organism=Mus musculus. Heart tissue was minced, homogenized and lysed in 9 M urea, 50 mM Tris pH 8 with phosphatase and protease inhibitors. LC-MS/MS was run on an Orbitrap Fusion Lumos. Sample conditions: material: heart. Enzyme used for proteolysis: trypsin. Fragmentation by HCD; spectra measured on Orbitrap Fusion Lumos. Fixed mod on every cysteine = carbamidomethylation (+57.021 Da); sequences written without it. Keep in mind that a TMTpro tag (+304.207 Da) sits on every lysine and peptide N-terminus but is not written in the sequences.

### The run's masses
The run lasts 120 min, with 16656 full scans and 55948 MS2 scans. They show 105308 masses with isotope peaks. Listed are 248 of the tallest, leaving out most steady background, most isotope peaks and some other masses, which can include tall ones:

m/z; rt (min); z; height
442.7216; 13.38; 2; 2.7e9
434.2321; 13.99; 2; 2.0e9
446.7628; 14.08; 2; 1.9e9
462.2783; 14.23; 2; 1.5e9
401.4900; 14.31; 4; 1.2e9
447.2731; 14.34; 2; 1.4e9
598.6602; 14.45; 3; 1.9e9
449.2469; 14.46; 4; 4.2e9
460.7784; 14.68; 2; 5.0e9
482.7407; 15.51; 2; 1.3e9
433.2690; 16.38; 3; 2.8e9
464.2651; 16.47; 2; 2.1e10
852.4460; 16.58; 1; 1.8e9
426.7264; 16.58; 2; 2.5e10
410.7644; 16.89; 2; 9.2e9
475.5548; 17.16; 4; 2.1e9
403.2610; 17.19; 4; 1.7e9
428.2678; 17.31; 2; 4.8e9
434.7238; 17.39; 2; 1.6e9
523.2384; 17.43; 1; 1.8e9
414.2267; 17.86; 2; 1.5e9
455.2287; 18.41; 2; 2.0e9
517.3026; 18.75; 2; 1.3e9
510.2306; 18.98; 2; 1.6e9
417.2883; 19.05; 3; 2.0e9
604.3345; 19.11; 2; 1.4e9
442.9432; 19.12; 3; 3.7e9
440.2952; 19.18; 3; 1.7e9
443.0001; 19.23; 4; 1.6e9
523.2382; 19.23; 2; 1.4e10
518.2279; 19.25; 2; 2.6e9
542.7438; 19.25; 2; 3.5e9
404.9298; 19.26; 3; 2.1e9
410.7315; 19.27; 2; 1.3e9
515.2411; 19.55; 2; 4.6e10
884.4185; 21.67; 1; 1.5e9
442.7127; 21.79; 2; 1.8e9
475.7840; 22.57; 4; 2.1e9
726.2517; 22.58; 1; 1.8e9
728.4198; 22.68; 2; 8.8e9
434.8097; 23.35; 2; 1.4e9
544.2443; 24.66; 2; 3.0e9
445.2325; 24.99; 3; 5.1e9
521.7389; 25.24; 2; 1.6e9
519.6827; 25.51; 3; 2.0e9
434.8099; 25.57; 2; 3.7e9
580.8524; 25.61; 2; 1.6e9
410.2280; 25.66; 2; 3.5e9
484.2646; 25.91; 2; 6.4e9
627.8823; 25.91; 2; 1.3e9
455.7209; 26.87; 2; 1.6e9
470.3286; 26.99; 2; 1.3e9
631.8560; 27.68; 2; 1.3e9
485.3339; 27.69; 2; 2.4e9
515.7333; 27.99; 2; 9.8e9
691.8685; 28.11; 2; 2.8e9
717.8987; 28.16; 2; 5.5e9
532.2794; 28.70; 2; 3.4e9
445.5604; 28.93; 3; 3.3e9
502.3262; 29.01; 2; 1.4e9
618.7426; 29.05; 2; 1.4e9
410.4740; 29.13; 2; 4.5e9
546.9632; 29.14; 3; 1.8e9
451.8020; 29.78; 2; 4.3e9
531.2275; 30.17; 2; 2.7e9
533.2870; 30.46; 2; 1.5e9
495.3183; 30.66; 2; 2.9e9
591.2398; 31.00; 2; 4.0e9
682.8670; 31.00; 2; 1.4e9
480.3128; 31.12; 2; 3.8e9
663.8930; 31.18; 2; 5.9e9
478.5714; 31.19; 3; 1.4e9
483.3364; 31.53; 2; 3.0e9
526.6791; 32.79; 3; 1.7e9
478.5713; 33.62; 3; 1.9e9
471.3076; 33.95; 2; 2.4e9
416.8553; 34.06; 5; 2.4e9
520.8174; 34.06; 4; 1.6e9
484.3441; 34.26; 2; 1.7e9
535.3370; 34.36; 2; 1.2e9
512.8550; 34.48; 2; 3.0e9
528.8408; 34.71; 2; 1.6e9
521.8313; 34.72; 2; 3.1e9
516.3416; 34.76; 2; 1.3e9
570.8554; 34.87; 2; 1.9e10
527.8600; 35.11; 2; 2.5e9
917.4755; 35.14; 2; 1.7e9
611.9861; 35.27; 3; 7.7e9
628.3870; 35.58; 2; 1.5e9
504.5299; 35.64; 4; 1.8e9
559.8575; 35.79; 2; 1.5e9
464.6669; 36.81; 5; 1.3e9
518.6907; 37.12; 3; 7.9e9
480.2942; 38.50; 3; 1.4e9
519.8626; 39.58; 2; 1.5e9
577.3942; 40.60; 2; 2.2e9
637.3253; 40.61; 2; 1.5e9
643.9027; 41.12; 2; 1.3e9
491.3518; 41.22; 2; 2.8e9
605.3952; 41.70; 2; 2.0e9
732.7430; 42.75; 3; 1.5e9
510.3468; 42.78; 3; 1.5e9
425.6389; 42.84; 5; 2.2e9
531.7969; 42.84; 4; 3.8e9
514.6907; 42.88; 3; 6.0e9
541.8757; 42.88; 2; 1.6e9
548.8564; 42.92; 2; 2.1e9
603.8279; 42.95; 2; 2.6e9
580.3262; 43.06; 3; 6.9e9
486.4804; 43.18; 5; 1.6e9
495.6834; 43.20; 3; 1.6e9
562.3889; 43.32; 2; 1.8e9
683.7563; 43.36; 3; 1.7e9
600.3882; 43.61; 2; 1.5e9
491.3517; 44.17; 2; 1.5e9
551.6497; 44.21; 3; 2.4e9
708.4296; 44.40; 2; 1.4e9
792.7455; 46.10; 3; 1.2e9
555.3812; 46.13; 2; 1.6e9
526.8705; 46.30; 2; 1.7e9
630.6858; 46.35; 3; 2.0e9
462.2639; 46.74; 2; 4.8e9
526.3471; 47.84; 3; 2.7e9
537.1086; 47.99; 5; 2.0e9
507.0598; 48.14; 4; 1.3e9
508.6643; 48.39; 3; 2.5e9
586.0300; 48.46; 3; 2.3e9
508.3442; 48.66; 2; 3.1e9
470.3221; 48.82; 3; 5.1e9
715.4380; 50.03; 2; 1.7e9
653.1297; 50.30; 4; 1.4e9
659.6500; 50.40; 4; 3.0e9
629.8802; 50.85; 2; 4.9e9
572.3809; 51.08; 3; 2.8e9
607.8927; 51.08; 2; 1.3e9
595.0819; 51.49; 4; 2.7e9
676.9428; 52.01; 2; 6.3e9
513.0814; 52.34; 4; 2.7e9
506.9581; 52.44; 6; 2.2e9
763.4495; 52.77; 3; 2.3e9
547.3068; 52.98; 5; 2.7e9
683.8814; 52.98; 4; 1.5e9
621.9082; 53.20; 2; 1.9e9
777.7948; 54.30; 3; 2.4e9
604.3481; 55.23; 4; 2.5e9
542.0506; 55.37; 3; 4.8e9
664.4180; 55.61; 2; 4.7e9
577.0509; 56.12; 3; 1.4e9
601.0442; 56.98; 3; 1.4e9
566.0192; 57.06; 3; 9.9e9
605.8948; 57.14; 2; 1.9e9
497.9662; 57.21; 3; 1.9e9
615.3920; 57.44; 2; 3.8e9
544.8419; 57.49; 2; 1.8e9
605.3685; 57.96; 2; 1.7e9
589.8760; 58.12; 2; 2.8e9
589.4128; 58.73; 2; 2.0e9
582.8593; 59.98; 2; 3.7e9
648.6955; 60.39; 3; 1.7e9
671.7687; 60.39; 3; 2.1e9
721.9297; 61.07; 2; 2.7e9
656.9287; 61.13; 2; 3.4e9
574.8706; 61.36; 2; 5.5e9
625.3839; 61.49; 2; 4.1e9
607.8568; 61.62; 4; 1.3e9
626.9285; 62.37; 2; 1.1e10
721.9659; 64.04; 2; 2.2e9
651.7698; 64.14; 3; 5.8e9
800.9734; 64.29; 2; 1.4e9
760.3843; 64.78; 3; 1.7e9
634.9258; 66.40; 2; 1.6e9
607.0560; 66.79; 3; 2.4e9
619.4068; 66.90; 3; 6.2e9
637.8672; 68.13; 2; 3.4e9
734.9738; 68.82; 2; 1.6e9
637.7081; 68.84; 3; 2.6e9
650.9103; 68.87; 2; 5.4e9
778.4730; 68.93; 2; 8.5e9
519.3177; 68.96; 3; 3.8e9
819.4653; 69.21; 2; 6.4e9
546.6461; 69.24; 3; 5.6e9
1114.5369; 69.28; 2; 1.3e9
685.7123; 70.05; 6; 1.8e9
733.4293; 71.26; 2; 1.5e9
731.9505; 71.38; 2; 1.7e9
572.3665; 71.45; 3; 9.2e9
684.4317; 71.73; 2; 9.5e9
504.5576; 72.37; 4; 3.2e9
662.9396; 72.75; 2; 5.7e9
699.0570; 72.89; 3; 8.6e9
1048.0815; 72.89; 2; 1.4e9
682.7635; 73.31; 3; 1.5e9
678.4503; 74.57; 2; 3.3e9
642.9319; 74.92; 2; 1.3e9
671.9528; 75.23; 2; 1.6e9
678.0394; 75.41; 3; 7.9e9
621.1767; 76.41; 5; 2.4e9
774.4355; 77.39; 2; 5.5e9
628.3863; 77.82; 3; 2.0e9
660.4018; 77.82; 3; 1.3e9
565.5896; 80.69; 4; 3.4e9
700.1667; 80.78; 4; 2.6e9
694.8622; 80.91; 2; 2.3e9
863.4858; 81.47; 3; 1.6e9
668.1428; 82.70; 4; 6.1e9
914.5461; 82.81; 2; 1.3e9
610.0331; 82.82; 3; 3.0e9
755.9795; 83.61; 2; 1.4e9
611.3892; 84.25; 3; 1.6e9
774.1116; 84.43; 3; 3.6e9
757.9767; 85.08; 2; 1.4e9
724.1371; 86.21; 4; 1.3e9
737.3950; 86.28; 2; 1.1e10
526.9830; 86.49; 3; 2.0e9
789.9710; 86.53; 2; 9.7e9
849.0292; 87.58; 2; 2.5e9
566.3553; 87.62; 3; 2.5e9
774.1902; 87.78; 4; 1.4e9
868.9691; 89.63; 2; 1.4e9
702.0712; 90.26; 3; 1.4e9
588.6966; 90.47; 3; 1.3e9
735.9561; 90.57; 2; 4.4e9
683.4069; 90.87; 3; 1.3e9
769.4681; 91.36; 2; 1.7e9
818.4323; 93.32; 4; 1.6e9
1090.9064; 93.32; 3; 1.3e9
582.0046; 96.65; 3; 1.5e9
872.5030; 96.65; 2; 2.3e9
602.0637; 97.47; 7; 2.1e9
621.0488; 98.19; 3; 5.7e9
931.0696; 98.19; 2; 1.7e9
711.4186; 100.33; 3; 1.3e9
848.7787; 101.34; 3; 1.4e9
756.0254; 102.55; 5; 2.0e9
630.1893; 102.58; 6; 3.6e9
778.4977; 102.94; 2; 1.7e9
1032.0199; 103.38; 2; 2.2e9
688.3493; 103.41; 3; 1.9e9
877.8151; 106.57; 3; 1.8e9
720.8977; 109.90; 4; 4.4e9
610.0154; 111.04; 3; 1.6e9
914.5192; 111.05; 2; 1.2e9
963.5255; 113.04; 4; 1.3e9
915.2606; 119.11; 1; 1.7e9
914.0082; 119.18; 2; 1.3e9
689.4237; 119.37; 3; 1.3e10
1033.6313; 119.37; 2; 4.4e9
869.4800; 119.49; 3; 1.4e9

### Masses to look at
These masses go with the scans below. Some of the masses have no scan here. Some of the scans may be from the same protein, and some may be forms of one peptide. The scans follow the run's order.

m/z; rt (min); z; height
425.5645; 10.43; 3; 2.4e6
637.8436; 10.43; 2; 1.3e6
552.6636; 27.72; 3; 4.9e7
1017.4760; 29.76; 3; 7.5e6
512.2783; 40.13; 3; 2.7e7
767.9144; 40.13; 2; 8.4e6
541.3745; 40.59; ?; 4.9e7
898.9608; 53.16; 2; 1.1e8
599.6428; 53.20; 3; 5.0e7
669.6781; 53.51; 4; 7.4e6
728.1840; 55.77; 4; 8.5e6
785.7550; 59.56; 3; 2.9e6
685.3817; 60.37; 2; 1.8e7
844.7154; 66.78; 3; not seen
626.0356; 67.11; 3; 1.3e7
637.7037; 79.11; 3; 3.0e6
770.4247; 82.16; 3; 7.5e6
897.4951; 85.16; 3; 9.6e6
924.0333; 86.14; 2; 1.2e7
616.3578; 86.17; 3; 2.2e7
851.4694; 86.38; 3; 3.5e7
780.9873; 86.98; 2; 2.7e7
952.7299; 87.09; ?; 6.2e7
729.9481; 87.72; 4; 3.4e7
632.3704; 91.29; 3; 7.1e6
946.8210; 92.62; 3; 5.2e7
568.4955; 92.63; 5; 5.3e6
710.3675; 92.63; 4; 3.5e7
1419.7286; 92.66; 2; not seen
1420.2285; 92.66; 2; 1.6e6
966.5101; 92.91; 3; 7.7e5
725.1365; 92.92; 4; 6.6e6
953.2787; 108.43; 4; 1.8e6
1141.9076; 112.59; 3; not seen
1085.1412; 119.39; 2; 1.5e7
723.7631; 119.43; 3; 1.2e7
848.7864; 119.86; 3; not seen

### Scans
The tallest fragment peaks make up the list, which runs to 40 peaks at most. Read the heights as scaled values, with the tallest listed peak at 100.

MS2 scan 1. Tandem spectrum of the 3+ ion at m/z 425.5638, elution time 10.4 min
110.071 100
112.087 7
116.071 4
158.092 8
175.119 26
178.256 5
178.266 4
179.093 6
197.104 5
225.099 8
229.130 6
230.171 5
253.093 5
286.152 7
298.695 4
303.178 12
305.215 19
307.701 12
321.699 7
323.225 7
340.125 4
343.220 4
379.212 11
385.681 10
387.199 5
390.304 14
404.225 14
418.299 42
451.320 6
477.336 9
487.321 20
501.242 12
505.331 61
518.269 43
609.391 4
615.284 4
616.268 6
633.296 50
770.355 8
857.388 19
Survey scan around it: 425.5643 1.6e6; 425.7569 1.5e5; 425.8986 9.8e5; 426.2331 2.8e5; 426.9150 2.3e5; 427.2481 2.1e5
Sequence: LSHDNTGAR
Conf.: high
Alternative assignments: none
Matched peaks: immonium H = 110.071 | immonium R-NH3 = 112.087 | y(1)-NH3+ = 158.092 | y(1)+ = 175.119 | int. SH-CO = 197.104 | int. SH = 225.099 | y(2)-NH3+ = 229.130 | int. HD = 253.093 | y(3)-NH3+ = 286.152 | y(3)+ = 303.178 | tag ion = 305.215 | b(3)++ = 321.699 | int. SHD = 340.125 | b(4)++ = 379.212 | y(7)++ = 385.681 | y(4)-NH3+ = 387.199 | a(1)+ = 390.304 | y(4)+ = 404.225 | b(1)+ = 418.299 | a(2)+ = 477.336 | b(2)-H2O+ = 487.321 | y(5)-NH3+ = 501.242 | b(2)+ = 505.331 | y(5)+ = 518.269 | y(6)-H2O+ = 615.284 | y(6)-NH3+ = 616.268 | y(6)+ = 633.296 | y(7)+ = 770.355 | y(8)+ = 857.388

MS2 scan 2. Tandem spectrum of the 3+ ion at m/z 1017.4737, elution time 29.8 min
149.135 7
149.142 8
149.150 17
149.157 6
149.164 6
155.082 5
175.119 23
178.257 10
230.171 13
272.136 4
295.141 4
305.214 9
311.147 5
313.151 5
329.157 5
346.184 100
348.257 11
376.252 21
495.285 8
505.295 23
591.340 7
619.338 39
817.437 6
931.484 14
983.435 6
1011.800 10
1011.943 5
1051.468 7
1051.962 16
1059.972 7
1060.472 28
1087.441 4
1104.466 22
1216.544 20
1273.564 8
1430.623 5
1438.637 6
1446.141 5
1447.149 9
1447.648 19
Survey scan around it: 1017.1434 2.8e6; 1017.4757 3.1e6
Sequence: AENPTNPGPGGSGYWRPGNSGSGSDGNR selected as M+1
Conf.: very low
Alternative assignments: AENPTNPGPGGSGYWR(+0.98)PGNSGSGSDGNR - very low
Matched peaks (first sequence): int. PG = 155.082 | y(1)+ = 175.119 | y(2)-NH3+ = 272.136 | int. NPT-H2O = 295.141 | tag ion = 305.214 | int. NPT = 313.151 | y(3)-NH3+ = 329.157 | y(3)+ = 346.184 | a(1)+ = 348.257 | b(1)+ = 376.252 | b(2)+ = 505.295 | a(3)+ = 591.340 | b(3)+ = 619.338 | b(5)+ = 817.437 | b(6)+ = 931.484 | y(22)-NH3++ = 1051.468 | y(22)-NH3++ iso1 = 1051.962 | y(22)++ = 1059.972 | y(22)++ iso1 = 1060.472 | y(12)-NH3+ = 1087.441 | y(12)+ = 1104.466

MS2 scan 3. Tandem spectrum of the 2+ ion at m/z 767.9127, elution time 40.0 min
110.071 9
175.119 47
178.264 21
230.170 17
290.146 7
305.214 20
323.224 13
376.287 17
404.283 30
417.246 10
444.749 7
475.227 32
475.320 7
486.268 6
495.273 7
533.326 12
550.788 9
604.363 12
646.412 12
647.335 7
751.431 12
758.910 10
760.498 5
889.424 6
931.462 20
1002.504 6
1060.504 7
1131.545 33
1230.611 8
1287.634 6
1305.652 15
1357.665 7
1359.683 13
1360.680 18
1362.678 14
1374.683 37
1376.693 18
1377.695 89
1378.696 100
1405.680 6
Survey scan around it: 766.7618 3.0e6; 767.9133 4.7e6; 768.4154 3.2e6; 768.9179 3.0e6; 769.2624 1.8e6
Sequence: VAEFHTELER
Conf.: high
Alternative assignments: none
Matched peaks: immonium H = 110.071 | y(1)+ = 175.119 | tag ion = 305.214 | a(1)+ = 376.287 | b(1)+ = 404.283 | y(3)+ = 417.246 | b(5)++ = 444.749 | b(2)+ = 475.320 | b(6)-H2O++ = 486.268 | b(6)++ = 495.273 | b(7)-H2O++ = 550.788 | b(3)+ = 604.363 | y(5)+ = 647.335 | b(4)+ = 751.431 | parent-H2O++ = 758.910 | y(7)+ = 931.462 | y(8)+ = 1060.504 | y(9)+ = 1131.545

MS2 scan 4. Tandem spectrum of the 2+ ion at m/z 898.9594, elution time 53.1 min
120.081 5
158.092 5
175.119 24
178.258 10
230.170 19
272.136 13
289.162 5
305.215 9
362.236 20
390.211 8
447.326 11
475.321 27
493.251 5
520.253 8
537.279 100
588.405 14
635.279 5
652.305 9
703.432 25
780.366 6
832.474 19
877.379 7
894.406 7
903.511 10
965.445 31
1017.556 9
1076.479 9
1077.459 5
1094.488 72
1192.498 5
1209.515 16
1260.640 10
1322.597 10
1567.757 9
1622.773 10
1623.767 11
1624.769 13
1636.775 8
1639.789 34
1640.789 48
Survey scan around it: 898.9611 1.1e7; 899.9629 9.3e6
Sequence: GLIDEANQDFTNR
Conf.: high
Alternative assignments: none
Matched peaks: immonium F = 120.081 | y(1)-NH3+ = 158.092 | y(1)+ = 175.119 | y(2)-NH3+ = 272.136 | y(2)+ = 289.162 | tag ion = 305.215 | b(1)+ = 362.236 | y(3)+ = 390.211 | a(2)+ = 447.326 | b(2)+ = 475.321 | y(4)-NH3+ = 520.253 | y(4)+ = 537.279 | b(3)+ = 588.405 | y(5)-NH3+ = 635.279 | y(5)+ = 652.305 | b(4)+ = 703.432 | y(6)+ = 780.366 | b(5)+ = 832.474 | y(7)-NH3+ = 877.379 | y(7)+ = 894.406 | b(6)+ = 903.511 | y(8)+ = 965.445 | b(7)+ = 1017.556 | y(9)-H2O+ = 1076.479 | y(9)-NH3+ = 1077.459 | y(9)+ = 1094.488 | y(10)-NH3+ = 1192.498 | y(10)+ = 1209.515 | b(9)+ = 1260.640 | y(11)+ = 1322.597

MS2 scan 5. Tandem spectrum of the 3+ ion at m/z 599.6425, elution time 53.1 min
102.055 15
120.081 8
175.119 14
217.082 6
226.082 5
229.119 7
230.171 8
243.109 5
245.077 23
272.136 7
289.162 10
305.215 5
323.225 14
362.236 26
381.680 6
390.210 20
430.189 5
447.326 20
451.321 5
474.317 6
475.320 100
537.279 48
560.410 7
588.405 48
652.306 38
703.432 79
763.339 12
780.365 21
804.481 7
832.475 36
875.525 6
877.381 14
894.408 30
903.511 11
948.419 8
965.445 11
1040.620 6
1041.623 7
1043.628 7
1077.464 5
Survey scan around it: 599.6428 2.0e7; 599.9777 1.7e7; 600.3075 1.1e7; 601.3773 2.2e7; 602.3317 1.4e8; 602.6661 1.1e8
The same neutral mass as scan 4, at another charge and at about the same time. Recurring here: that scan's y(1)+, y(2)+, y(3)+, y(4)+, y(5)+, y(6)+, y(7)+ and y(8)+.
Sequence: GLIDEANQDFTNR
Conf.: high
Alternative assignments: none
Matched peaks: immonium E = 102.055 | immonium F = 120.081 | y(1)+ = 175.119 | int. DE-CO = 217.082 | int. ID = 229.119 | int. NQ = 243.109 | int. DE = 245.077 | y(2)-NH3+ = 272.136 | y(2)+ = 289.162 | tag ion = 305.215 | b(1)+ = 362.236 | y(6)-H2O++ = 381.680 | y(3)+ = 390.210 | a(2)+ = 447.326 | b(2)+ = 475.320 | y(4)+ = 537.279 | a(3)+ = 560.410 | b(3)+ = 588.405 | y(5)+ = 652.306 | b(4)+ = 703.432 | y(6)-NH3+ = 763.339 | y(6)+ = 780.365 | a(5)+ = 804.481 | b(5)+ = 832.475 | y(7)-NH3+ = 877.381 | y(7)+ = 894.408 | b(6)+ = 903.511 | y(8)-NH3+ = 948.419 | y(8)+ = 965.445 | y(9)-NH3+ = 1077.464

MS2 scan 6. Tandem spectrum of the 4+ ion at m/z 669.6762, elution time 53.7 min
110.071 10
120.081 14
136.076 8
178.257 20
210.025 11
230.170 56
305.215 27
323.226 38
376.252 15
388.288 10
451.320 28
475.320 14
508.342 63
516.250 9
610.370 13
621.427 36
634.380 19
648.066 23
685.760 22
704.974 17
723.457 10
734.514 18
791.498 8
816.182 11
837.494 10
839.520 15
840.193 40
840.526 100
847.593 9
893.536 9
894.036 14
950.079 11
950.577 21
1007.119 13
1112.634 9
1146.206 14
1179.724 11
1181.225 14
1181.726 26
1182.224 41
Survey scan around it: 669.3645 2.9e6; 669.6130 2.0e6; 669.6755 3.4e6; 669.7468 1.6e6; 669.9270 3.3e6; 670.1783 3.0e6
Sequence: AVTSKGDKELLIGK
Conf.: high
Alternative assignments: none
Matched peaks: tag ion = 305.215 | b(1)+ = 376.252 | y(1)+ = 451.320 | b(2)+ = 475.320 | y(2)+ = 508.342 | b(9)+++ = 610.370 | y(3)+ = 621.427 | b(7)++ = 634.380 | b(10)+++ = 648.066 | b(11)+++ = 685.760 | y(7)++ = 704.974 | b(12)+++ = 723.457 | y(4)+ = 734.514 | y(5)+ = 847.593

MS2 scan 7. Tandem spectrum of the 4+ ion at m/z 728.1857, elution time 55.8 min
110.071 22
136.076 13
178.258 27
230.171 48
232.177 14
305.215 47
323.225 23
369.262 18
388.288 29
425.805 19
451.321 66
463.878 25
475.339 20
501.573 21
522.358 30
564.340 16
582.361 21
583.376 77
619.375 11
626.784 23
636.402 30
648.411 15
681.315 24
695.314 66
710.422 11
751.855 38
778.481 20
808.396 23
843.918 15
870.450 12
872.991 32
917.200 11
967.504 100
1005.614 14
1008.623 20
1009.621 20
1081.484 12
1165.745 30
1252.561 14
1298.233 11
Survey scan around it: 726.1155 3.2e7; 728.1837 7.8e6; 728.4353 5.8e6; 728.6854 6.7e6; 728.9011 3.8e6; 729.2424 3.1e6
Sequence: KLVTDPTFKPCQMK
Conf.: high
Alternative assignments: none
Matched peaks: tag ion = 305.215 | b(1)++ = 369.262 | b(2)++ = 425.805 | y(1)+ = 451.321 | b(3)++ = 475.339 | y(2)+ = 582.361 | b(5)++ = 583.376 | b(9)+++ = 648.411 | y(3)+ = 710.422 | int. PTFK = 778.481 | y(4)+ = 870.450 | y(9)++ = 872.991 | y(5)+ = 967.504 | b(5)+ = 1165.745

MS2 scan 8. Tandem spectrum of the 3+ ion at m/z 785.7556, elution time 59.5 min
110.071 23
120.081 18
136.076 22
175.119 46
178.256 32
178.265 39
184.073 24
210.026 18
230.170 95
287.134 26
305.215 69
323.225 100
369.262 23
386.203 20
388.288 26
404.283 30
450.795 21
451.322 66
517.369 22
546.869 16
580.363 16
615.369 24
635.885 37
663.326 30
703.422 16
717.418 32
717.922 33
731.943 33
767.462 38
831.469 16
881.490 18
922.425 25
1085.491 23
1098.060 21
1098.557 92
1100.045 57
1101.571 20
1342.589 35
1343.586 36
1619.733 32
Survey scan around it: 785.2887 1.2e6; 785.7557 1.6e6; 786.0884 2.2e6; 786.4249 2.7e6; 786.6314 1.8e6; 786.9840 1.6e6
Sequence: KYLGAEYMQSVGNMR
Conf.: high
Alternative assignments: none
Matched peaks: immonium Y = 136.076 | y(1)+ = 175.119 | tag ion = 305.215 | b(1)++ = 369.262 | b(2)++ = 450.795 | b(6)++ = 635.885 | y(6)+ = 663.326 | b(7)++ = 717.418 | b(7)++ iso1 = 717.922 | y(8)+ = 922.425 | y(9)+ = 1085.491 | y(12)+ = 1342.589 | y(12)+ iso1 = 1343.586

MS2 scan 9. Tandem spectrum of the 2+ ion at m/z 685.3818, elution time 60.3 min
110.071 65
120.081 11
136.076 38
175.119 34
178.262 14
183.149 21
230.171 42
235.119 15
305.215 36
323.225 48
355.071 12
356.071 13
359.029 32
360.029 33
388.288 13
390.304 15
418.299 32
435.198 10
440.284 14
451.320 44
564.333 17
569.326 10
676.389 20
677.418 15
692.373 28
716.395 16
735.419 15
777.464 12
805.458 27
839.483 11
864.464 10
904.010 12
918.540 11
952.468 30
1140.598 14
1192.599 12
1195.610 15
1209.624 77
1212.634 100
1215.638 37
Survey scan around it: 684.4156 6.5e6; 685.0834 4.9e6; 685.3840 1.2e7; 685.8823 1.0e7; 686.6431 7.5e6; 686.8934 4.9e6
Sequence: LGCGILNYR
Conf.: high
Alternative assignments: none
Matched peaks: immonium Y = 136.076 | y(1)+ = 175.119 | tag ion = 305.215 | a(1)+ = 390.304 | b(1)+ = 418.299 | y(3)-NH3+ = 435.198 | b(4)+ = 692.373 | y(6)+ = 735.419 | a(5)+ = 777.464 | b(5)+ = 805.458 | b(6)+ = 918.540 | y(8)+ = 952.468

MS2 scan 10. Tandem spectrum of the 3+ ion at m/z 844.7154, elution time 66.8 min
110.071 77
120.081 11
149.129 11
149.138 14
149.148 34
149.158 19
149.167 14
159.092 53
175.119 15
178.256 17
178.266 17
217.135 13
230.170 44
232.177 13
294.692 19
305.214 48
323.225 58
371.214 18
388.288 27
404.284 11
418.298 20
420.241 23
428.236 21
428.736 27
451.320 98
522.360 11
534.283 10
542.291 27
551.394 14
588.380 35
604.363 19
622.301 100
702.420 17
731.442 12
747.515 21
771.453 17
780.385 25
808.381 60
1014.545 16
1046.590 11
Sequence: DSDWPFCSDDDWNHK
Conf.: fairly high
Alternative assignments: none
Matched peaks: immonium H = 110.071 | immonium F = 120.081 | immonium W = 159.092 | y(2)++ = 294.692 | tag ion = 305.214 | b(1)+ = 420.241 | y(1)+ = 451.320 | y(2)+ = 588.380 | b(3)+ = 622.301 | y(3)+ = 702.420 | a(4)+ = 780.385 | b(4)+ = 808.381

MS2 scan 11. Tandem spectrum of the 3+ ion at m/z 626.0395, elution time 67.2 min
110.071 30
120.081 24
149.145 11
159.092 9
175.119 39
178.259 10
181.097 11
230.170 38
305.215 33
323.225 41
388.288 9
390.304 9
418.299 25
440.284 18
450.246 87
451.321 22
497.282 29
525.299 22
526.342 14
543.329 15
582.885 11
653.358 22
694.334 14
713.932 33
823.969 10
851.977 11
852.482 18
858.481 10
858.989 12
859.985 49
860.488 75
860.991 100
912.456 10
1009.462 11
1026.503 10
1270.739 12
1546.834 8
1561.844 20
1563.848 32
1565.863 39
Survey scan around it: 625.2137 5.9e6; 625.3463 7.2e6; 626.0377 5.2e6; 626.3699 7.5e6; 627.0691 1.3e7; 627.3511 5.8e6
Sequence: LKNSLFDFQR
Conf.: high
Alternative assignments: none
Matched peaks: immonium F = 120.081 | y(1)+ = 175.119 | tag ion = 305.215 | a(1)+ = 390.304 | b(1)+ = 418.299 | y(3)+ = 450.246 | b(4)++ = 526.342 | b(5)++ = 582.885 | y(5)-H2O+ = 694.334 | b(7)++ = 713.932 | y(7)+ = 912.456 | y(8)+ = 1026.503

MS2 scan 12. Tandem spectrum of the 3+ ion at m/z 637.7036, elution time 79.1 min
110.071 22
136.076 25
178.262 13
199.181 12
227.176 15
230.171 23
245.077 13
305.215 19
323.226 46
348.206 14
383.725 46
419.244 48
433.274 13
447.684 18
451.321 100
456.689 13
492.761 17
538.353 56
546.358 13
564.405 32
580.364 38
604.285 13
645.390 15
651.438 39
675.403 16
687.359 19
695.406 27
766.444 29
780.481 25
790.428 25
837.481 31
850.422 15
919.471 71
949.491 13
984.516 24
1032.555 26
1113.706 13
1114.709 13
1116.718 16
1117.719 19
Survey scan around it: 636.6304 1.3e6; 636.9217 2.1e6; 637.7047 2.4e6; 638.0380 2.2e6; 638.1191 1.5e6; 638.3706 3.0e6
Sequence: YVGAAAM(+15.99)YLISK
Conf.: high
Alternative assignments: none
Matched peaks: immonium Y = 136.076 | tag ion = 305.215 | y(1)+ = 451.321 | y(2)+ = 538.353 | y(3)+ = 651.438 | b(4)+ = 695.406 | b(5)+ = 766.444 | b(6)+ = 837.481 | b(7)+ = 984.516

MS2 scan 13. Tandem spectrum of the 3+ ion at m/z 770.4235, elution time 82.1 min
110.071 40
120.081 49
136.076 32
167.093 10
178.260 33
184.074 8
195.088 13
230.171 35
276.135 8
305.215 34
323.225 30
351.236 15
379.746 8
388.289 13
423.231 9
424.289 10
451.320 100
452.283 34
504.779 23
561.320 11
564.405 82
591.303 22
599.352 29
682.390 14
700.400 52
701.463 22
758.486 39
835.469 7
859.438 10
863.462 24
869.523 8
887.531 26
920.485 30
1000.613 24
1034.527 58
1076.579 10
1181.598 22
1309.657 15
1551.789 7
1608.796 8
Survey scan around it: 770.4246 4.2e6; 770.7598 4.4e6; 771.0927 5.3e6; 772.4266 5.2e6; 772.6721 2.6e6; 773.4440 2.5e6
Sequence: FFTYGNFQLEGHLK
Conf.: high
Alternative assignments: none
Matched peaks: immonium H = 110.071 | immonium F = 120.081 | immonium Y = 136.076 | int. GH-CO = 167.093 | int. GH = 195.088 | int. FQ = 276.135 | tag ion = 305.215 | y(3)++ = 351.236 | y(4)++ = 379.746 | a(1)+ = 424.289 | y(1)+ = 451.320 | b(1)+ = 452.283 | y(2)+ = 564.405 | b(2)+ = 599.352 | b(3)-H2O+ = 682.390 | b(3)+ = 700.400 | y(3)+ = 701.463 | y(4)+ = 758.486 | a(4)+ = 835.469 | b(4)+ = 863.462 | y(5)-H2O+ = 869.523 | y(5)+ = 887.531 | b(5)+ = 920.485 | y(6)+ = 1000.613 | b(6)+ = 1034.527 | b(7)+ = 1181.598 | b(8)+ = 1309.657 | b(10)+ = 1551.789 | b(11)+ = 1608.796

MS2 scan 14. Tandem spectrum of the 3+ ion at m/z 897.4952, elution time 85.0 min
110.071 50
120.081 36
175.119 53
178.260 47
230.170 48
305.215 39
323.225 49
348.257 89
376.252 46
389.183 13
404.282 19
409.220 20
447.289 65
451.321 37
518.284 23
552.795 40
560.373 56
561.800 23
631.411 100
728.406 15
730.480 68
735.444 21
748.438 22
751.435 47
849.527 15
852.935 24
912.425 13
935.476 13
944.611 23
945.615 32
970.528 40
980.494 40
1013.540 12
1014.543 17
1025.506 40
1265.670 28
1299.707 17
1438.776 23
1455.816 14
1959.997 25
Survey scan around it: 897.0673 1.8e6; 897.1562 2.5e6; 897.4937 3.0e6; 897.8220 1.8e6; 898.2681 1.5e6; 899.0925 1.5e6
Sequence: AFLDFHSLPYQVVEVNPVRR
Conf.: fairly high
Alternative assignments: none
Matched peaks: immonium H = 110.071 | immonium F = 120.081 | y(1)+ = 175.119 | tag ion = 305.215 | a(1)+ = 348.257 | b(1)+ = 376.252 | int. PYQ = 389.183 | b(6)++ = 518.284 | b(7)-H2O++ = 552.795 | b(7)++ = 561.800 | y(12)++ = 728.406 | b(4)+ = 751.435 | y(16)++ = 970.528 | y(12)-NH3+ = 1438.776 | y(12)+ = 1455.816

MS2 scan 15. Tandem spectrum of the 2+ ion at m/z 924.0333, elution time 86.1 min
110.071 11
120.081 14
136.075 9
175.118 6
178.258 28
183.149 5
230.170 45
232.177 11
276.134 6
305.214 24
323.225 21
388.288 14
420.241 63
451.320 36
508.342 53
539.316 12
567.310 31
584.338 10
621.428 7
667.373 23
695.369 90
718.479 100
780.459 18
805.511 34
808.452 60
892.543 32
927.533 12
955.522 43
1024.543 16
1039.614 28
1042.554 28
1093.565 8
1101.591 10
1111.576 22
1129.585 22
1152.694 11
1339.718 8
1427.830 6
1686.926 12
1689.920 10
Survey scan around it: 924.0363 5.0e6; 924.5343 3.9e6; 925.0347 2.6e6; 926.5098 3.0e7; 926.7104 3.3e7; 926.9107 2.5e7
Sequence: DFQLFSSPLGK
Conf.: high
Alternative assignments: none
Matched peaks: immonium F = 120.081 | int. FQ = 276.134 | tag ion = 305.214 | b(1)+ = 420.241 | y(1)+ = 451.320 | y(2)+ = 508.342 | a(2)+ = 539.316 | b(2)+ = 567.310 | y(3)+ = 621.428 | a(3)+ = 667.373 | b(3)+ = 695.369 | y(4)+ = 718.479 | a(4)+ = 780.459 | y(5)+ = 805.511 | b(4)+ = 808.452 | y(6)+ = 892.543 | a(5)+ = 927.533 | b(5)+ = 955.522 | b(6)-H2O+ = 1024.543 | y(7)+ = 1039.614 | b(6)+ = 1042.554 | a(7)+ = 1101.591 | b(7)-H2O+ = 1111.576 | b(7)+ = 1129.585 | y(8)+ = 1152.694 | b(9)+ = 1339.718 | y(10)+ = 1427.830

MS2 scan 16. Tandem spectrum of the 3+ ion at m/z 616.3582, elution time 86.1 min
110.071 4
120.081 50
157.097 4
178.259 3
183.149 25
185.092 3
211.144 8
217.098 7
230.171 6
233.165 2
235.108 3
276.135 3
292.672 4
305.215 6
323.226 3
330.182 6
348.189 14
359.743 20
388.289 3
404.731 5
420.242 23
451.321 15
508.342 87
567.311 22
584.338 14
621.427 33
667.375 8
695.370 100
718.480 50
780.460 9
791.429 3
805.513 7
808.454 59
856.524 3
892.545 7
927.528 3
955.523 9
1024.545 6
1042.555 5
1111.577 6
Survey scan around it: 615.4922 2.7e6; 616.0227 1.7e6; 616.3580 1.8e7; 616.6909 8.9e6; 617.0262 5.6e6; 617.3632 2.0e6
Same neutral mass as scan 15, in a different charge state and at about the same time. The peaks in common include scan 15's b(5)+, b(6)+, y(1)+, y(2)+, y(3)+, y(4)+, y(5)+ and y(6)+.
Sequence: DFQLFSSPLGK
Conf.: high
Alternative assignments: none
Matched peaks: immonium F = 120.081 | int. SP-CO = 157.097 | int. PL-CO = 183.149 | int. SP = 185.092 | int. PL = 211.144 | int. FS-H2O = 217.098 | int. FS = 235.108 | int. FQ = 276.135 | tag ion = 305.215 | y(4)++ = 359.743 | b(1)+ = 420.242 | y(1)+ = 451.321 | y(2)+ = 508.342 | b(2)+ = 567.311 | y(3)+ = 621.427 | a(3)+ = 667.375 | b(3)+ = 695.370 | y(4)+ = 718.480 | a(4)+ = 780.460 | b(4)-NH3+ = 791.429 | y(5)+ = 805.513 | b(4)+ = 808.454 | y(6)+ = 892.545 | a(5)+ = 927.528 | b(5)+ = 955.523 | b(6)-H2O+ = 1024.545 | b(6)+ = 1042.555 | b(7)-H2O+ = 1111.577

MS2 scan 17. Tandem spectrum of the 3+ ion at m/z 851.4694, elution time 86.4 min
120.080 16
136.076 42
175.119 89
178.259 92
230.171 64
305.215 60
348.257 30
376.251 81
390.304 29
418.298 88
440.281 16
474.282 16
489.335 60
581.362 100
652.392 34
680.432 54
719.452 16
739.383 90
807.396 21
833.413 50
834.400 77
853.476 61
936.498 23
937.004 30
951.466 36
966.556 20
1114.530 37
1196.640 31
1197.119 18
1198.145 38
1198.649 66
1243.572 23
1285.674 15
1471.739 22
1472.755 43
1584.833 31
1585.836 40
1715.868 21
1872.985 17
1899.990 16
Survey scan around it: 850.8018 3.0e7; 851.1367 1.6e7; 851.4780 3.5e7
Sequence: LYVPVKEYPDFNFVGR selected as M+1
Conf.: low
Alternative assignments: none
Matched peaks: immonium F = 120.080 | immonium Y = 136.076 | y(1)+ = 175.119 | tag ion = 305.215 | a(1)+ = 390.304 | b(1)+ = 418.298 | b(2)+ = 581.362 | b(3)+ = 680.432 | b(7)++ = 719.452 | y(6)+ = 739.383 | y(13)++ = 936.498 | y(13)++ iso1 = 937.004 | y(8)+ = 951.466 | y(9)+ = 1114.530 | y(10)+ = 1243.572

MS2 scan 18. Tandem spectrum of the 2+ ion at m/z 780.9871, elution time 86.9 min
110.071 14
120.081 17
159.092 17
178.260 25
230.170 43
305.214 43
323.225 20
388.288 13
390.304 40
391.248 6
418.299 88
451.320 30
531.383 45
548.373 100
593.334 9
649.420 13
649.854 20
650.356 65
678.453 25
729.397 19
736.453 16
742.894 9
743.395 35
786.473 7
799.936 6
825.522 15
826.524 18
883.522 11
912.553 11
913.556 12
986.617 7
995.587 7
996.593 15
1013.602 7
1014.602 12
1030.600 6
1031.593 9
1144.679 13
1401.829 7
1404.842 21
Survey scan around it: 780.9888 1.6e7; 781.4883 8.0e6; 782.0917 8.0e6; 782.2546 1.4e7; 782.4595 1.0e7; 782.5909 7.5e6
Sequence: ILFFSTPK
Conf.: high
Alternative assignments: none
Matched peaks: immonium F = 120.081 | tag ion = 305.214 | a(1)+ = 390.304 | b(1)+ = 418.299 | y(1)+ = 451.320 | b(2)+ = 531.383 | y(2)+ = 548.373 | y(3)+ = 649.420 | b(3)+ = 678.453 | y(4)+ = 736.453 | b(4)+ = 825.522 | y(5)+ = 883.522 | b(5)+ = 912.553 | b(5)+ iso1 = 913.556 | b(6)-H2O+ = 995.587 | b(6)+ = 1013.602 | y(6)+ = 1030.600

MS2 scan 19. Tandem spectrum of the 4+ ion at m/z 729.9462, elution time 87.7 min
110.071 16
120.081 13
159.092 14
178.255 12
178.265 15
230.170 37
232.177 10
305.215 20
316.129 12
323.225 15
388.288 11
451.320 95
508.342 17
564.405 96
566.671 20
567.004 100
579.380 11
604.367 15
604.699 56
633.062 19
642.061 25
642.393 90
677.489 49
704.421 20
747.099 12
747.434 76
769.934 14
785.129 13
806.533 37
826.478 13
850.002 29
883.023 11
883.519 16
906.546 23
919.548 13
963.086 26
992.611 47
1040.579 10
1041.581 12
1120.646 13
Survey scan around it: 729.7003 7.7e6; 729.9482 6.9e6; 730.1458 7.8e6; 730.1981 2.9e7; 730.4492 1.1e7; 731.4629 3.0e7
Sequence: KNNGKEDLIWEILK
Conf.: high
Alternative assignments: none
Matched peaks: immonium W = 159.092 | tag ion = 305.215 | int. WE = 316.129 | y(1)+ = 451.320 | y(2)+ = 564.405 | b(7)+++ = 567.004 | b(8)+++ = 604.699 | b(9)+++ = 642.393 | y(3)+ = 677.489 | b(10)+++ = 704.421 | b(11)+++ = 747.434 | b(12)+++ = 785.129 | y(4)+ = 806.533 | b(7)++ = 850.002 | b(8)++ = 906.546 | b(9)++ = 963.086 | y(5)+ = 992.611 | b(11)++ = 1120.646

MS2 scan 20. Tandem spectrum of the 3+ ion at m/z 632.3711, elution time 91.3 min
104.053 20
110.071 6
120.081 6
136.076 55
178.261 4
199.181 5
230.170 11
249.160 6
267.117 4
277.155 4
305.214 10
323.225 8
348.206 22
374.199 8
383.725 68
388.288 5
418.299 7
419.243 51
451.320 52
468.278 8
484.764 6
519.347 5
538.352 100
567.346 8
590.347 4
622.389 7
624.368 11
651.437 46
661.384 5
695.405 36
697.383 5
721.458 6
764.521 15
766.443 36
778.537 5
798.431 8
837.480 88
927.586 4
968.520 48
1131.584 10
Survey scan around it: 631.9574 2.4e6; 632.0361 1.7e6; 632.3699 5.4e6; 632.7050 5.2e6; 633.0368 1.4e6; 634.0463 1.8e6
Against scan 12, this peptide measures about 16.00 Da lighter. Shared peaks include scan 12's b(4)+, b(5)+, b(6)+, y(1)+, y(2)+ and y(3)+. Moved by the same mass: that scan's b(7)+ to 968.520.
Sequence: YVGAAAMYLISK
Conf.: high
Alternative assignments: none
Matched peaks: immonium M = 104.053 | immonium Y = 136.076 | int. YL-CO = 249.160 | int. YL = 277.155 | tag ion = 305.214 | y(1)+ = 451.320 | b(1)+ = 468.278 | y(2)+ = 538.352 | b(2)+ = 567.346 | b(3)+ = 624.368 | y(3)+ = 651.437 | b(4)+ = 695.405 | y(4)+ = 764.521 | b(5)+ = 766.443 | b(6)+ = 837.480 | y(5)+ = 927.586 | b(7)+ = 968.520 | b(8)+ = 1131.584

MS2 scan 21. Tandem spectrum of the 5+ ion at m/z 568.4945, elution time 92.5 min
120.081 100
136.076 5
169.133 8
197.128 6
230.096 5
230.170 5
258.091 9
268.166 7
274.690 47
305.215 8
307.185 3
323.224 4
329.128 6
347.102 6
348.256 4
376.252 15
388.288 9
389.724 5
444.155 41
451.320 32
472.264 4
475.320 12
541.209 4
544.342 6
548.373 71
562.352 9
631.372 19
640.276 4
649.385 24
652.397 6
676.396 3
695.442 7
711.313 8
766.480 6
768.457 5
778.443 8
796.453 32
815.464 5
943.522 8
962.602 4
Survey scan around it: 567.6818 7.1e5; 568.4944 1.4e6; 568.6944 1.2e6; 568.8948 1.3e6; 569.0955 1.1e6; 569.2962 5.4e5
Sequence: AVSSFFSGSCVPCADPVAFPK
Conf.: high
Alternative assignments: none
Matched peaks: immonium F = 120.081 | int. VP-CO = 169.133 | int. VP = 197.128 | int. PC-CO = 230.096 | int. PC = 258.091 | int. PVA = 268.166 | y(2)++ = 274.690 | tag ion = 305.215 | int. PCA = 329.128 | int. CAD = 347.102 | a(1)+ = 348.256 | b(1)+ = 376.252 | int. PCAD = 444.155 | y(1)+ = 451.320 | b(2)+ = 475.320 | int. PCADP = 541.209 | b(3)-H2O+ = 544.342 | y(2)+ = 548.373 | b(3)+ = 562.352 | b(4)-H2O+ = 631.372 | int. PCADPV = 640.276 | b(4)+ = 649.385 | y(3)+ = 695.442 | y(4)+ = 766.480 | a(5)+ = 768.457 | b(5)-H2O+ = 778.443 | b(5)+ = 796.453 | b(6)+ = 943.522 | y(6)+ = 962.602

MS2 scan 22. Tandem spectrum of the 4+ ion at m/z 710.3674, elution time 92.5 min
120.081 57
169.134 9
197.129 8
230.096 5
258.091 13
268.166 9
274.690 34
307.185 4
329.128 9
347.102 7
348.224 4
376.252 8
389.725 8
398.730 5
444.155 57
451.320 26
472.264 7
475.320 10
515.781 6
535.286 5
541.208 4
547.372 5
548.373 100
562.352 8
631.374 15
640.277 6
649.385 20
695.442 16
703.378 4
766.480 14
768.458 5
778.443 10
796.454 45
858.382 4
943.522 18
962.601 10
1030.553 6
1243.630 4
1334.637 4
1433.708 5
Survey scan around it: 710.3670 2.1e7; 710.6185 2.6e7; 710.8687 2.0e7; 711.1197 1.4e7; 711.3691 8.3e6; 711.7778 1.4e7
Same neutral mass as scan 21, at another charge and at about the same time. The peaks in common include that scan's b(5)+, b(6)+, y(1)+, y(2)+, y(2)++, y(3)+, y(4)+ and y(6)+.
Sequence: AVSSFFSGSCVPCADPVAFPK
Conf.: high
Alternative assignments: none
Matched peaks: immonium F = 120.081 | int. VP-CO = 169.134 | int. VP = 197.129 | int. PC-CO = 230.096 | int. PC = 258.091 | int. PVA = 268.166 | y(2)++ = 274.690 | int. PCA = 329.128 | int. CAD = 347.102 | y(3)++ = 348.224 | b(1)+ = 376.252 | int. PCAD = 444.155 | y(1)+ = 451.320 | b(2)+ = 475.320 | int. PCADP = 541.208 | y(2)+ = 548.373 | b(3)+ = 562.352 | b(4)-H2O+ = 631.374 | int. PCADPV = 640.277 | b(4)+ = 649.385 | y(3)+ = 695.442 | y(10)++ = 703.378 | y(4)+ = 766.480 | a(5)+ = 768.458 | b(5)-H2O+ = 778.443 | b(5)+ = 796.454 | b(6)+ = 943.522 | y(6)+ = 962.601 | b(7)+ = 1030.553 | b(10)+ = 1334.637 | b(11)+ = 1433.708

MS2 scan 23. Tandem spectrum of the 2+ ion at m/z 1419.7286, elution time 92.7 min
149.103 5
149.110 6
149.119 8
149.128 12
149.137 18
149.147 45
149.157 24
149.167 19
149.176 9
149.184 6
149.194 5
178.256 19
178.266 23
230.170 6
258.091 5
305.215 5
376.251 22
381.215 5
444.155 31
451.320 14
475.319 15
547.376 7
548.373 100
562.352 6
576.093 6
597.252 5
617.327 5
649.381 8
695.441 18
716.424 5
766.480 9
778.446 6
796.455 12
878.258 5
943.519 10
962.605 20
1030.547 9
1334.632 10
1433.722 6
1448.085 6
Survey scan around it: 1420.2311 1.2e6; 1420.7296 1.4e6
The same neutral mass as scan 22, in a different charge state and at about the same time. Recurring here: scan 22's b(7)+, b(10)+, b(11)+, y(1)+, y(2)+, y(3)+, y(4)+ and y(6)+.
Sequence: AVSSFFSGSCVPCADPVAFPK
Conf.: high
Alternative assignments: none
Matched peaks: int. PC = 258.091 | tag ion = 305.215 | b(1)+ = 376.251 | int. PCAD = 444.155 | y(1)+ = 451.320 | b(2)+ = 475.319 | y(2)+ = 548.373 | b(3)+ = 562.352 | b(4)+ = 649.381 | y(3)+ = 695.441 | y(4)+ = 766.480 | b(5)-H2O+ = 778.446 | b(5)+ = 796.455 | b(6)+ = 943.519 | y(6)+ = 962.605 | b(7)+ = 1030.547 | b(10)+ = 1334.632 | b(11)+ = 1433.722

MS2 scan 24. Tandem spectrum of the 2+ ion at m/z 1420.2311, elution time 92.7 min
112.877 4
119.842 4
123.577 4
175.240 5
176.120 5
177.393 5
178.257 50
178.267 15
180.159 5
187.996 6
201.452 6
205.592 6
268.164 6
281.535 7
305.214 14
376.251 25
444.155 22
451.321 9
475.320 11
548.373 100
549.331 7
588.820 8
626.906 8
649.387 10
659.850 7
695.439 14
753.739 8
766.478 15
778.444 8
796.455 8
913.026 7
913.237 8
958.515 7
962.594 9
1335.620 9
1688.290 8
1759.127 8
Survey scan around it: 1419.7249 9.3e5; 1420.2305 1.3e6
Sequence: AVSSFFSGSCVPCADPVAFPK selected as M+1
Conf.: fairly high
Alternative assignments: none
Matched peaks: int. PVA = 268.164 | tag ion = 305.214 | b(1)+ = 376.251 | int. PCAD = 444.155 | y(1)+ = 451.321 | b(2)+ = 475.320 | y(2)+ = 548.373 | b(4)+ = 649.387 | y(3)+ = 695.439 | y(4)+ = 766.478 | b(5)-H2O+ = 778.444 | b(5)+ = 796.455 | y(6)+ = 962.594

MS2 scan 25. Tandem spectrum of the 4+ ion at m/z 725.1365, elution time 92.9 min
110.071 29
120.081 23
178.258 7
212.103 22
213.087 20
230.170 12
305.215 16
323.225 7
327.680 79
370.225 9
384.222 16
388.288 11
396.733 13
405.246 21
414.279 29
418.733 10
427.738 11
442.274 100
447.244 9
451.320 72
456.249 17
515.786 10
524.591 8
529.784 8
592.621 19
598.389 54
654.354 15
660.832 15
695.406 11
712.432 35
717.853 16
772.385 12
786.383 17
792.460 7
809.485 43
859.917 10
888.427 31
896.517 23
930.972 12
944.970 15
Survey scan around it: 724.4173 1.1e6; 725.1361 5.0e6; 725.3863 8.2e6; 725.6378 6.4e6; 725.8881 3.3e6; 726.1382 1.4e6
Sequence: HPDLSGFFDNHFGLISPNFK
Conf.: high
Alternative assignments: none
Matched peaks: immonium H = 110.071 | immonium F = 120.081 | int. PN = 212.103 | int. PD = 213.087 | tag ion = 305.215 | b(3)++ = 327.680 | b(4)++ = 384.222 | y(4)-NH3++ = 396.733 | y(4)++ = 405.246 | a(1)+ = 414.279 | b(5)-H2O++ = 418.733 | b(5)++ = 427.738 | b(1)+ = 442.274 | b(6)-H2O++ = 447.244 | y(1)+ = 451.320 | b(6)++ = 456.249 | b(11)+++ = 524.591 | b(7)++ = 529.784 | b(13)+++ = 592.621 | y(2)+ = 598.389 | b(3)+ = 654.354 | b(9)++ = 660.832 | y(3)-NH3+ = 695.406 | y(3)+ = 712.432 | b(10)++ = 717.853 | b(11)++ = 786.383 | y(4)-NH3+ = 792.460 | y(4)+ = 809.485 | b(12)++ = 859.917 | b(13)++ = 888.427 | y(5)+ = 896.517 | b(14)++ = 944.970

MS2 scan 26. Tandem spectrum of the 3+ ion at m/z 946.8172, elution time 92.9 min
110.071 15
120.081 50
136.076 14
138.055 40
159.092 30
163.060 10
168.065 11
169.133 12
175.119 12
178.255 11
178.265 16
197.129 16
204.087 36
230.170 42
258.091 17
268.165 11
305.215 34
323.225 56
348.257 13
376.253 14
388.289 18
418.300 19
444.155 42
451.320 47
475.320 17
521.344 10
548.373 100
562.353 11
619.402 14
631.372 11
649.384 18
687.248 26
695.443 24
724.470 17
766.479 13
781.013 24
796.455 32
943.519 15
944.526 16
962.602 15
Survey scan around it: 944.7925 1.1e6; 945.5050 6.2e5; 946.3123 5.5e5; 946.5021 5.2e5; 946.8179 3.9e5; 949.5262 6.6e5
The same neutral mass as scan 21, at another charge and at about the same time. The peaks in common include that scan's b(4)+, b(5)+, b(6)+, y(1)+, y(2)+, y(3)+, y(4)+ and y(6)+.
Sequence: AVSSFFSGSCVPCADPVAFPK
Conf.: high
Alternative assignments: none
Matched peaks: immonium F = 120.081 | int. PVA = 268.165 | tag ion = 305.215 | a(1)+ = 348.257 | b(1)+ = 376.253 | int. PCAD = 444.155 | y(1)+ = 451.320 | b(2)+ = 475.320 | y(2)+ = 548.373 | b(3)+ = 562.353 | b(4)-H2O+ = 631.372 | b(4)+ = 649.384 | y(3)+ = 695.443 | y(4)+ = 766.479 | b(5)+ = 796.455 | b(6)+ = 943.519 | b(6)+ iso1 = 944.526 | y(6)+ = 962.602

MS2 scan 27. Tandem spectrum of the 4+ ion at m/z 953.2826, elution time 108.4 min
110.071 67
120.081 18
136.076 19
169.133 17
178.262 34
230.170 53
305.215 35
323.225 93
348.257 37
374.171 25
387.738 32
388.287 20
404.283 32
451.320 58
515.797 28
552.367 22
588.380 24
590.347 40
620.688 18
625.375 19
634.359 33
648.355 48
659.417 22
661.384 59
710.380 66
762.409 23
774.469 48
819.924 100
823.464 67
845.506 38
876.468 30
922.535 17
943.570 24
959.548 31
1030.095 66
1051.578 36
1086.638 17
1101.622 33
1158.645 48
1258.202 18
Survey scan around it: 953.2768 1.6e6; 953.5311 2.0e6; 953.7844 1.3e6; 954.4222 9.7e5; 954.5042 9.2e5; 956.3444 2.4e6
Sequence: unassigned

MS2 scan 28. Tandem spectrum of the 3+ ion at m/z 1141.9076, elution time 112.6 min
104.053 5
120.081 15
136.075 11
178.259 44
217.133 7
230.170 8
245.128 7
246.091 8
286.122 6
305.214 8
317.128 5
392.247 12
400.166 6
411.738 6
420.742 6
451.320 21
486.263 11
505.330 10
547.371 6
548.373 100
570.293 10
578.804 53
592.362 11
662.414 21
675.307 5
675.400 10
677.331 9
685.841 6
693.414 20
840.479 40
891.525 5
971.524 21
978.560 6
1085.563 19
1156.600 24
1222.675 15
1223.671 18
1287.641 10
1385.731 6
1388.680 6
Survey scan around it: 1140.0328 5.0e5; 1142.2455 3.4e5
Sequence: SLSTFMNAMTASDYTIYPFSTQNPK
Conf.: high
Alternative assignments: none
Matched peaks: immonium M = 104.053 | immonium F = 120.081 | immonium Y = 136.075 | int. PF-CO = 217.133 | int. PF = 245.128 | int. MN = 246.091 | tag ion = 305.214 | int. MNA = 317.128 | b(1)+ = 392.247 | y(1)+ = 451.320 | b(2)+ = 505.330 | y(2)+ = 548.373 | b(3)+ = 592.362 | y(3)+ = 662.414 | int. PFSTQN = 675.307 | b(4)-H2O+ = 675.400 | b(4)+ = 693.414 | b(5)+ = 840.479 | y(5)+ = 891.525 | b(6)+ = 971.524 | y(6)+ = 978.560 | b(7)+ = 1085.563 | b(8)+ = 1156.600 | y(8)+ = 1222.675 | y(8)+ iso1 = 1223.671 | b(9)+ = 1287.641 | y(9)+ = 1385.731 | b(10)+ = 1388.680

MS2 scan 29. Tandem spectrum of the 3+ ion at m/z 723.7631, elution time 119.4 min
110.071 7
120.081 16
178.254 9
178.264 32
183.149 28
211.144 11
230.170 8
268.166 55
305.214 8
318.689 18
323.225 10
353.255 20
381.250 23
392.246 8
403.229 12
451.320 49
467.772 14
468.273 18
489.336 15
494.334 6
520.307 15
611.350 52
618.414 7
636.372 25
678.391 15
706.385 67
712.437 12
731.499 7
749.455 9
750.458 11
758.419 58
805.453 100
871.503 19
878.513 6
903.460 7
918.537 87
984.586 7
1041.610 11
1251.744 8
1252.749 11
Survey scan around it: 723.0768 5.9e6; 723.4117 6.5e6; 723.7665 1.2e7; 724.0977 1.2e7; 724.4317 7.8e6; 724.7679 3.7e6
Sequence: SAGWVIPIGLLFCK
Conf.: high
Alternative assignments: none
Matched peaks: immonium F = 120.081 | int. IP-CO = 183.149 | int. IP = 211.144 | int. PIG = 268.166 | tag ion = 305.214 | int. IPIG = 381.250 | b(1)+ = 392.246 | y(1)+ = 451.320 | int. PIGLL = 494.334 | b(3)+ = 520.307 | y(2)+ = 611.350 | a(4)+ = 678.391 | b(4)+ = 706.385 | y(3)+ = 758.419 | b(5)+ = 805.453 | y(4)+ = 871.503 | b(6)+ = 918.537 | y(5)+ = 984.586 | y(6)+ = 1041.610 | y(8)+ = 1251.744 | y(8)+ iso1 = 1252.749

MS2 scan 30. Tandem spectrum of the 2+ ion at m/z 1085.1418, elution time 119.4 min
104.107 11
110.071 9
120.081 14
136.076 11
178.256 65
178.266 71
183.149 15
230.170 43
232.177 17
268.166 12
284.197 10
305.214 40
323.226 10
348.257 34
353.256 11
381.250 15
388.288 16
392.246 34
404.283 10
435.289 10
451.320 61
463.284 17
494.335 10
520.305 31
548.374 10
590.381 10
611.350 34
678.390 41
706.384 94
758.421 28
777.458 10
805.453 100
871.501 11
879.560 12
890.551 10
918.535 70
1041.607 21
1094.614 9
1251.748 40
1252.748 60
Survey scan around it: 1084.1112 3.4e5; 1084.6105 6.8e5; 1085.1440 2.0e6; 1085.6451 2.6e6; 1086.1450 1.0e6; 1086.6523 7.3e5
Same neutral mass as scan 29, at another charge and at about the same time. Shared peaks include that scan's b(5)+, b(6)+, y(1)+, y(2)+, y(3)+, y(4)+, y(6)+ and y(8)+.
Sequence: SAGWVIPIGLLFCK
Conf.: high
Alternative assignments: none
Matched peaks: immonium F = 120.081 | int. PIG = 268.166 | int. IGL = 284.197 | tag ion = 305.214 | int. IPIG = 381.250 | b(1)+ = 392.246 | a(2)+ = 435.289 | y(1)+ = 451.320 | b(2)+ = 463.284 | int. PIGLL = 494.335 | b(3)+ = 520.305 | y(2)+ = 611.350 | a(4)+ = 678.390 | b(4)+ = 706.384 | y(3)+ = 758.421 | a(5)+ = 777.458 | b(5)+ = 805.453 | y(4)+ = 871.501 | b(6)+ = 918.535 | y(6)+ = 1041.607 | y(8)+ = 1251.748 | y(8)+ iso1 = 1252.748

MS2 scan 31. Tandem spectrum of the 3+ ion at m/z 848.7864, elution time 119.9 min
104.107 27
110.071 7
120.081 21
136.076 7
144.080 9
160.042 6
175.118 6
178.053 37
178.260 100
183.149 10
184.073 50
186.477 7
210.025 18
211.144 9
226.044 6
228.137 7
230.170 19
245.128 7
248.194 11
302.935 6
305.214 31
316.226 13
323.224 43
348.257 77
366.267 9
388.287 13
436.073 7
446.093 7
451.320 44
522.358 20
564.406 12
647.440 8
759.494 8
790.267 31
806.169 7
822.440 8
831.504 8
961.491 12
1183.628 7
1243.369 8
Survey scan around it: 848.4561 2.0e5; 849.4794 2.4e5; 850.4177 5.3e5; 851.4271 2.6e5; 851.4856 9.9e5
Sequence: unknown

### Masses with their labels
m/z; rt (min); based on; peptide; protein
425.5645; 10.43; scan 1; LSHDNTGAR; Pitrm1
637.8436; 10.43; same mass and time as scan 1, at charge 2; LSHDNTGAR; Pitrm1
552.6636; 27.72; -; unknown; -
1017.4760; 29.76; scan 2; AENPTNPGPGGSGYWRPGNSGSGSDGNR selected as M+1 (only a guess); Fga, if the peptide is right
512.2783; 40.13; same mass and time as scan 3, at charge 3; VAEFHTELER; Psmd8
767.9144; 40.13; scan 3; VAEFHTELER; Psmd8
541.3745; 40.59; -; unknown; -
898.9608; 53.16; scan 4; GLIDEANQDFTNR; Fga
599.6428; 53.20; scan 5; GLIDEANQDFTNR; Fga
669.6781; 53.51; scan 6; AVTSKGDKELLIGK; Fga
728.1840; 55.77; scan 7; KLVTDPTFKPCQMK; Pitrm1
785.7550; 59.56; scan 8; KYLGAEYMQSVGNMR; Tf
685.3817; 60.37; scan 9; LGCGILNYR; Pitrm1
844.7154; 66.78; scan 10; DSDWPFCSDDDWNHK; Fga
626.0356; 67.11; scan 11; LKNSLFDFQR; Fga
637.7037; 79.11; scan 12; YVGAAAM(+15.99)YLISK; Ptges2
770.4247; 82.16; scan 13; FFTYGNFQLEGHLK; Pitrm1
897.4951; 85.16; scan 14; AFLDFHSLPYQVVEVNPVRR; Ptges2
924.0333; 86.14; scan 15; DFQLFSSPLGK; Tf
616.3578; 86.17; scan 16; DFQLFSSPLGK; Tf
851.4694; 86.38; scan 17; LYVPVKEYPDFNFVGR selected as M+1 (only a guess); Qki, if the peptide is right
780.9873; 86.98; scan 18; ILFFSTPK; Psmd8
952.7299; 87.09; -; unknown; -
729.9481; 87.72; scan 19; KNNGKEDLIWEILK; Tf
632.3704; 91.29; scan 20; YVGAAAMYLISK; Ptges2
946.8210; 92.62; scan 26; AVSSFFSGSCVPCADPVAFPK; Tf
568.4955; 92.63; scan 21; AVSSFFSGSCVPCADPVAFPK; Tf
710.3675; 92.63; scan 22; AVSSFFSGSCVPCADPVAFPK; Tf
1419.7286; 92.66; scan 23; AVSSFFSGSCVPCADPVAFPK; Tf
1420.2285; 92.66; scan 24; AVSSFFSGSCVPCADPVAFPK selected as M+1; Tf
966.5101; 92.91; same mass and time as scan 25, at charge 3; HPDLSGFFDNHFGLISPNFK; Fga
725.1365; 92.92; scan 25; HPDLSGFFDNHFGLISPNFK; Fga
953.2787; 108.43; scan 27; unknown; -
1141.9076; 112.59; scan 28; SLSTFMNAMTASDYTIYPFSTQNPK; Pitrm1
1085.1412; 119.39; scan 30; SAGWVIPIGLLFCK; Tf
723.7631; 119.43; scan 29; SAGWVIPIGLLFCK; Tf
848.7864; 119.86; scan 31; unknown; -

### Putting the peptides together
- Scans 1, 7, 9, 13 and 28: 5 peptides of Presequence protease, mitochondrial (Pitrm1, Q8K411). These scans cover residues 67-75, 130-154, 265-278, 625-633 and 840-853 of its 1036 residues.
- Scans 3 and 18: 2 peptides of 26S proteasome non-ATPase regulatory subunit 8 (Psmd8, Q9CX56). These scans cover residues 208-217 and 293-300 of its 353 residues.
- Scans 4, 5, 6, 10, 11 and 25: 5 peptides of Fibrinogen alpha chain (Fga, E9PV24). These scans cover residues 50-64, 73-85, 89-98, 380-393 and 461-480 of its 789 residues. Scan 2 may belong here too.
- Scans 8, 15, 16, 19, 21, 22, 23, 24, 26, 29 and 30: 5 peptides of Serotransferrin (Tf, Q921I1). These scans cover residues 144-157, 168-188, 274-287, 300-310 and 667-681 of its 697 residues.
- Scans 12, 14 and 20: 2 peptides of Prostaglandin E synthase 2 (Ptges2, Q8BWM0). These scans cover residues 117-136 and 279-290 of its 384 residues.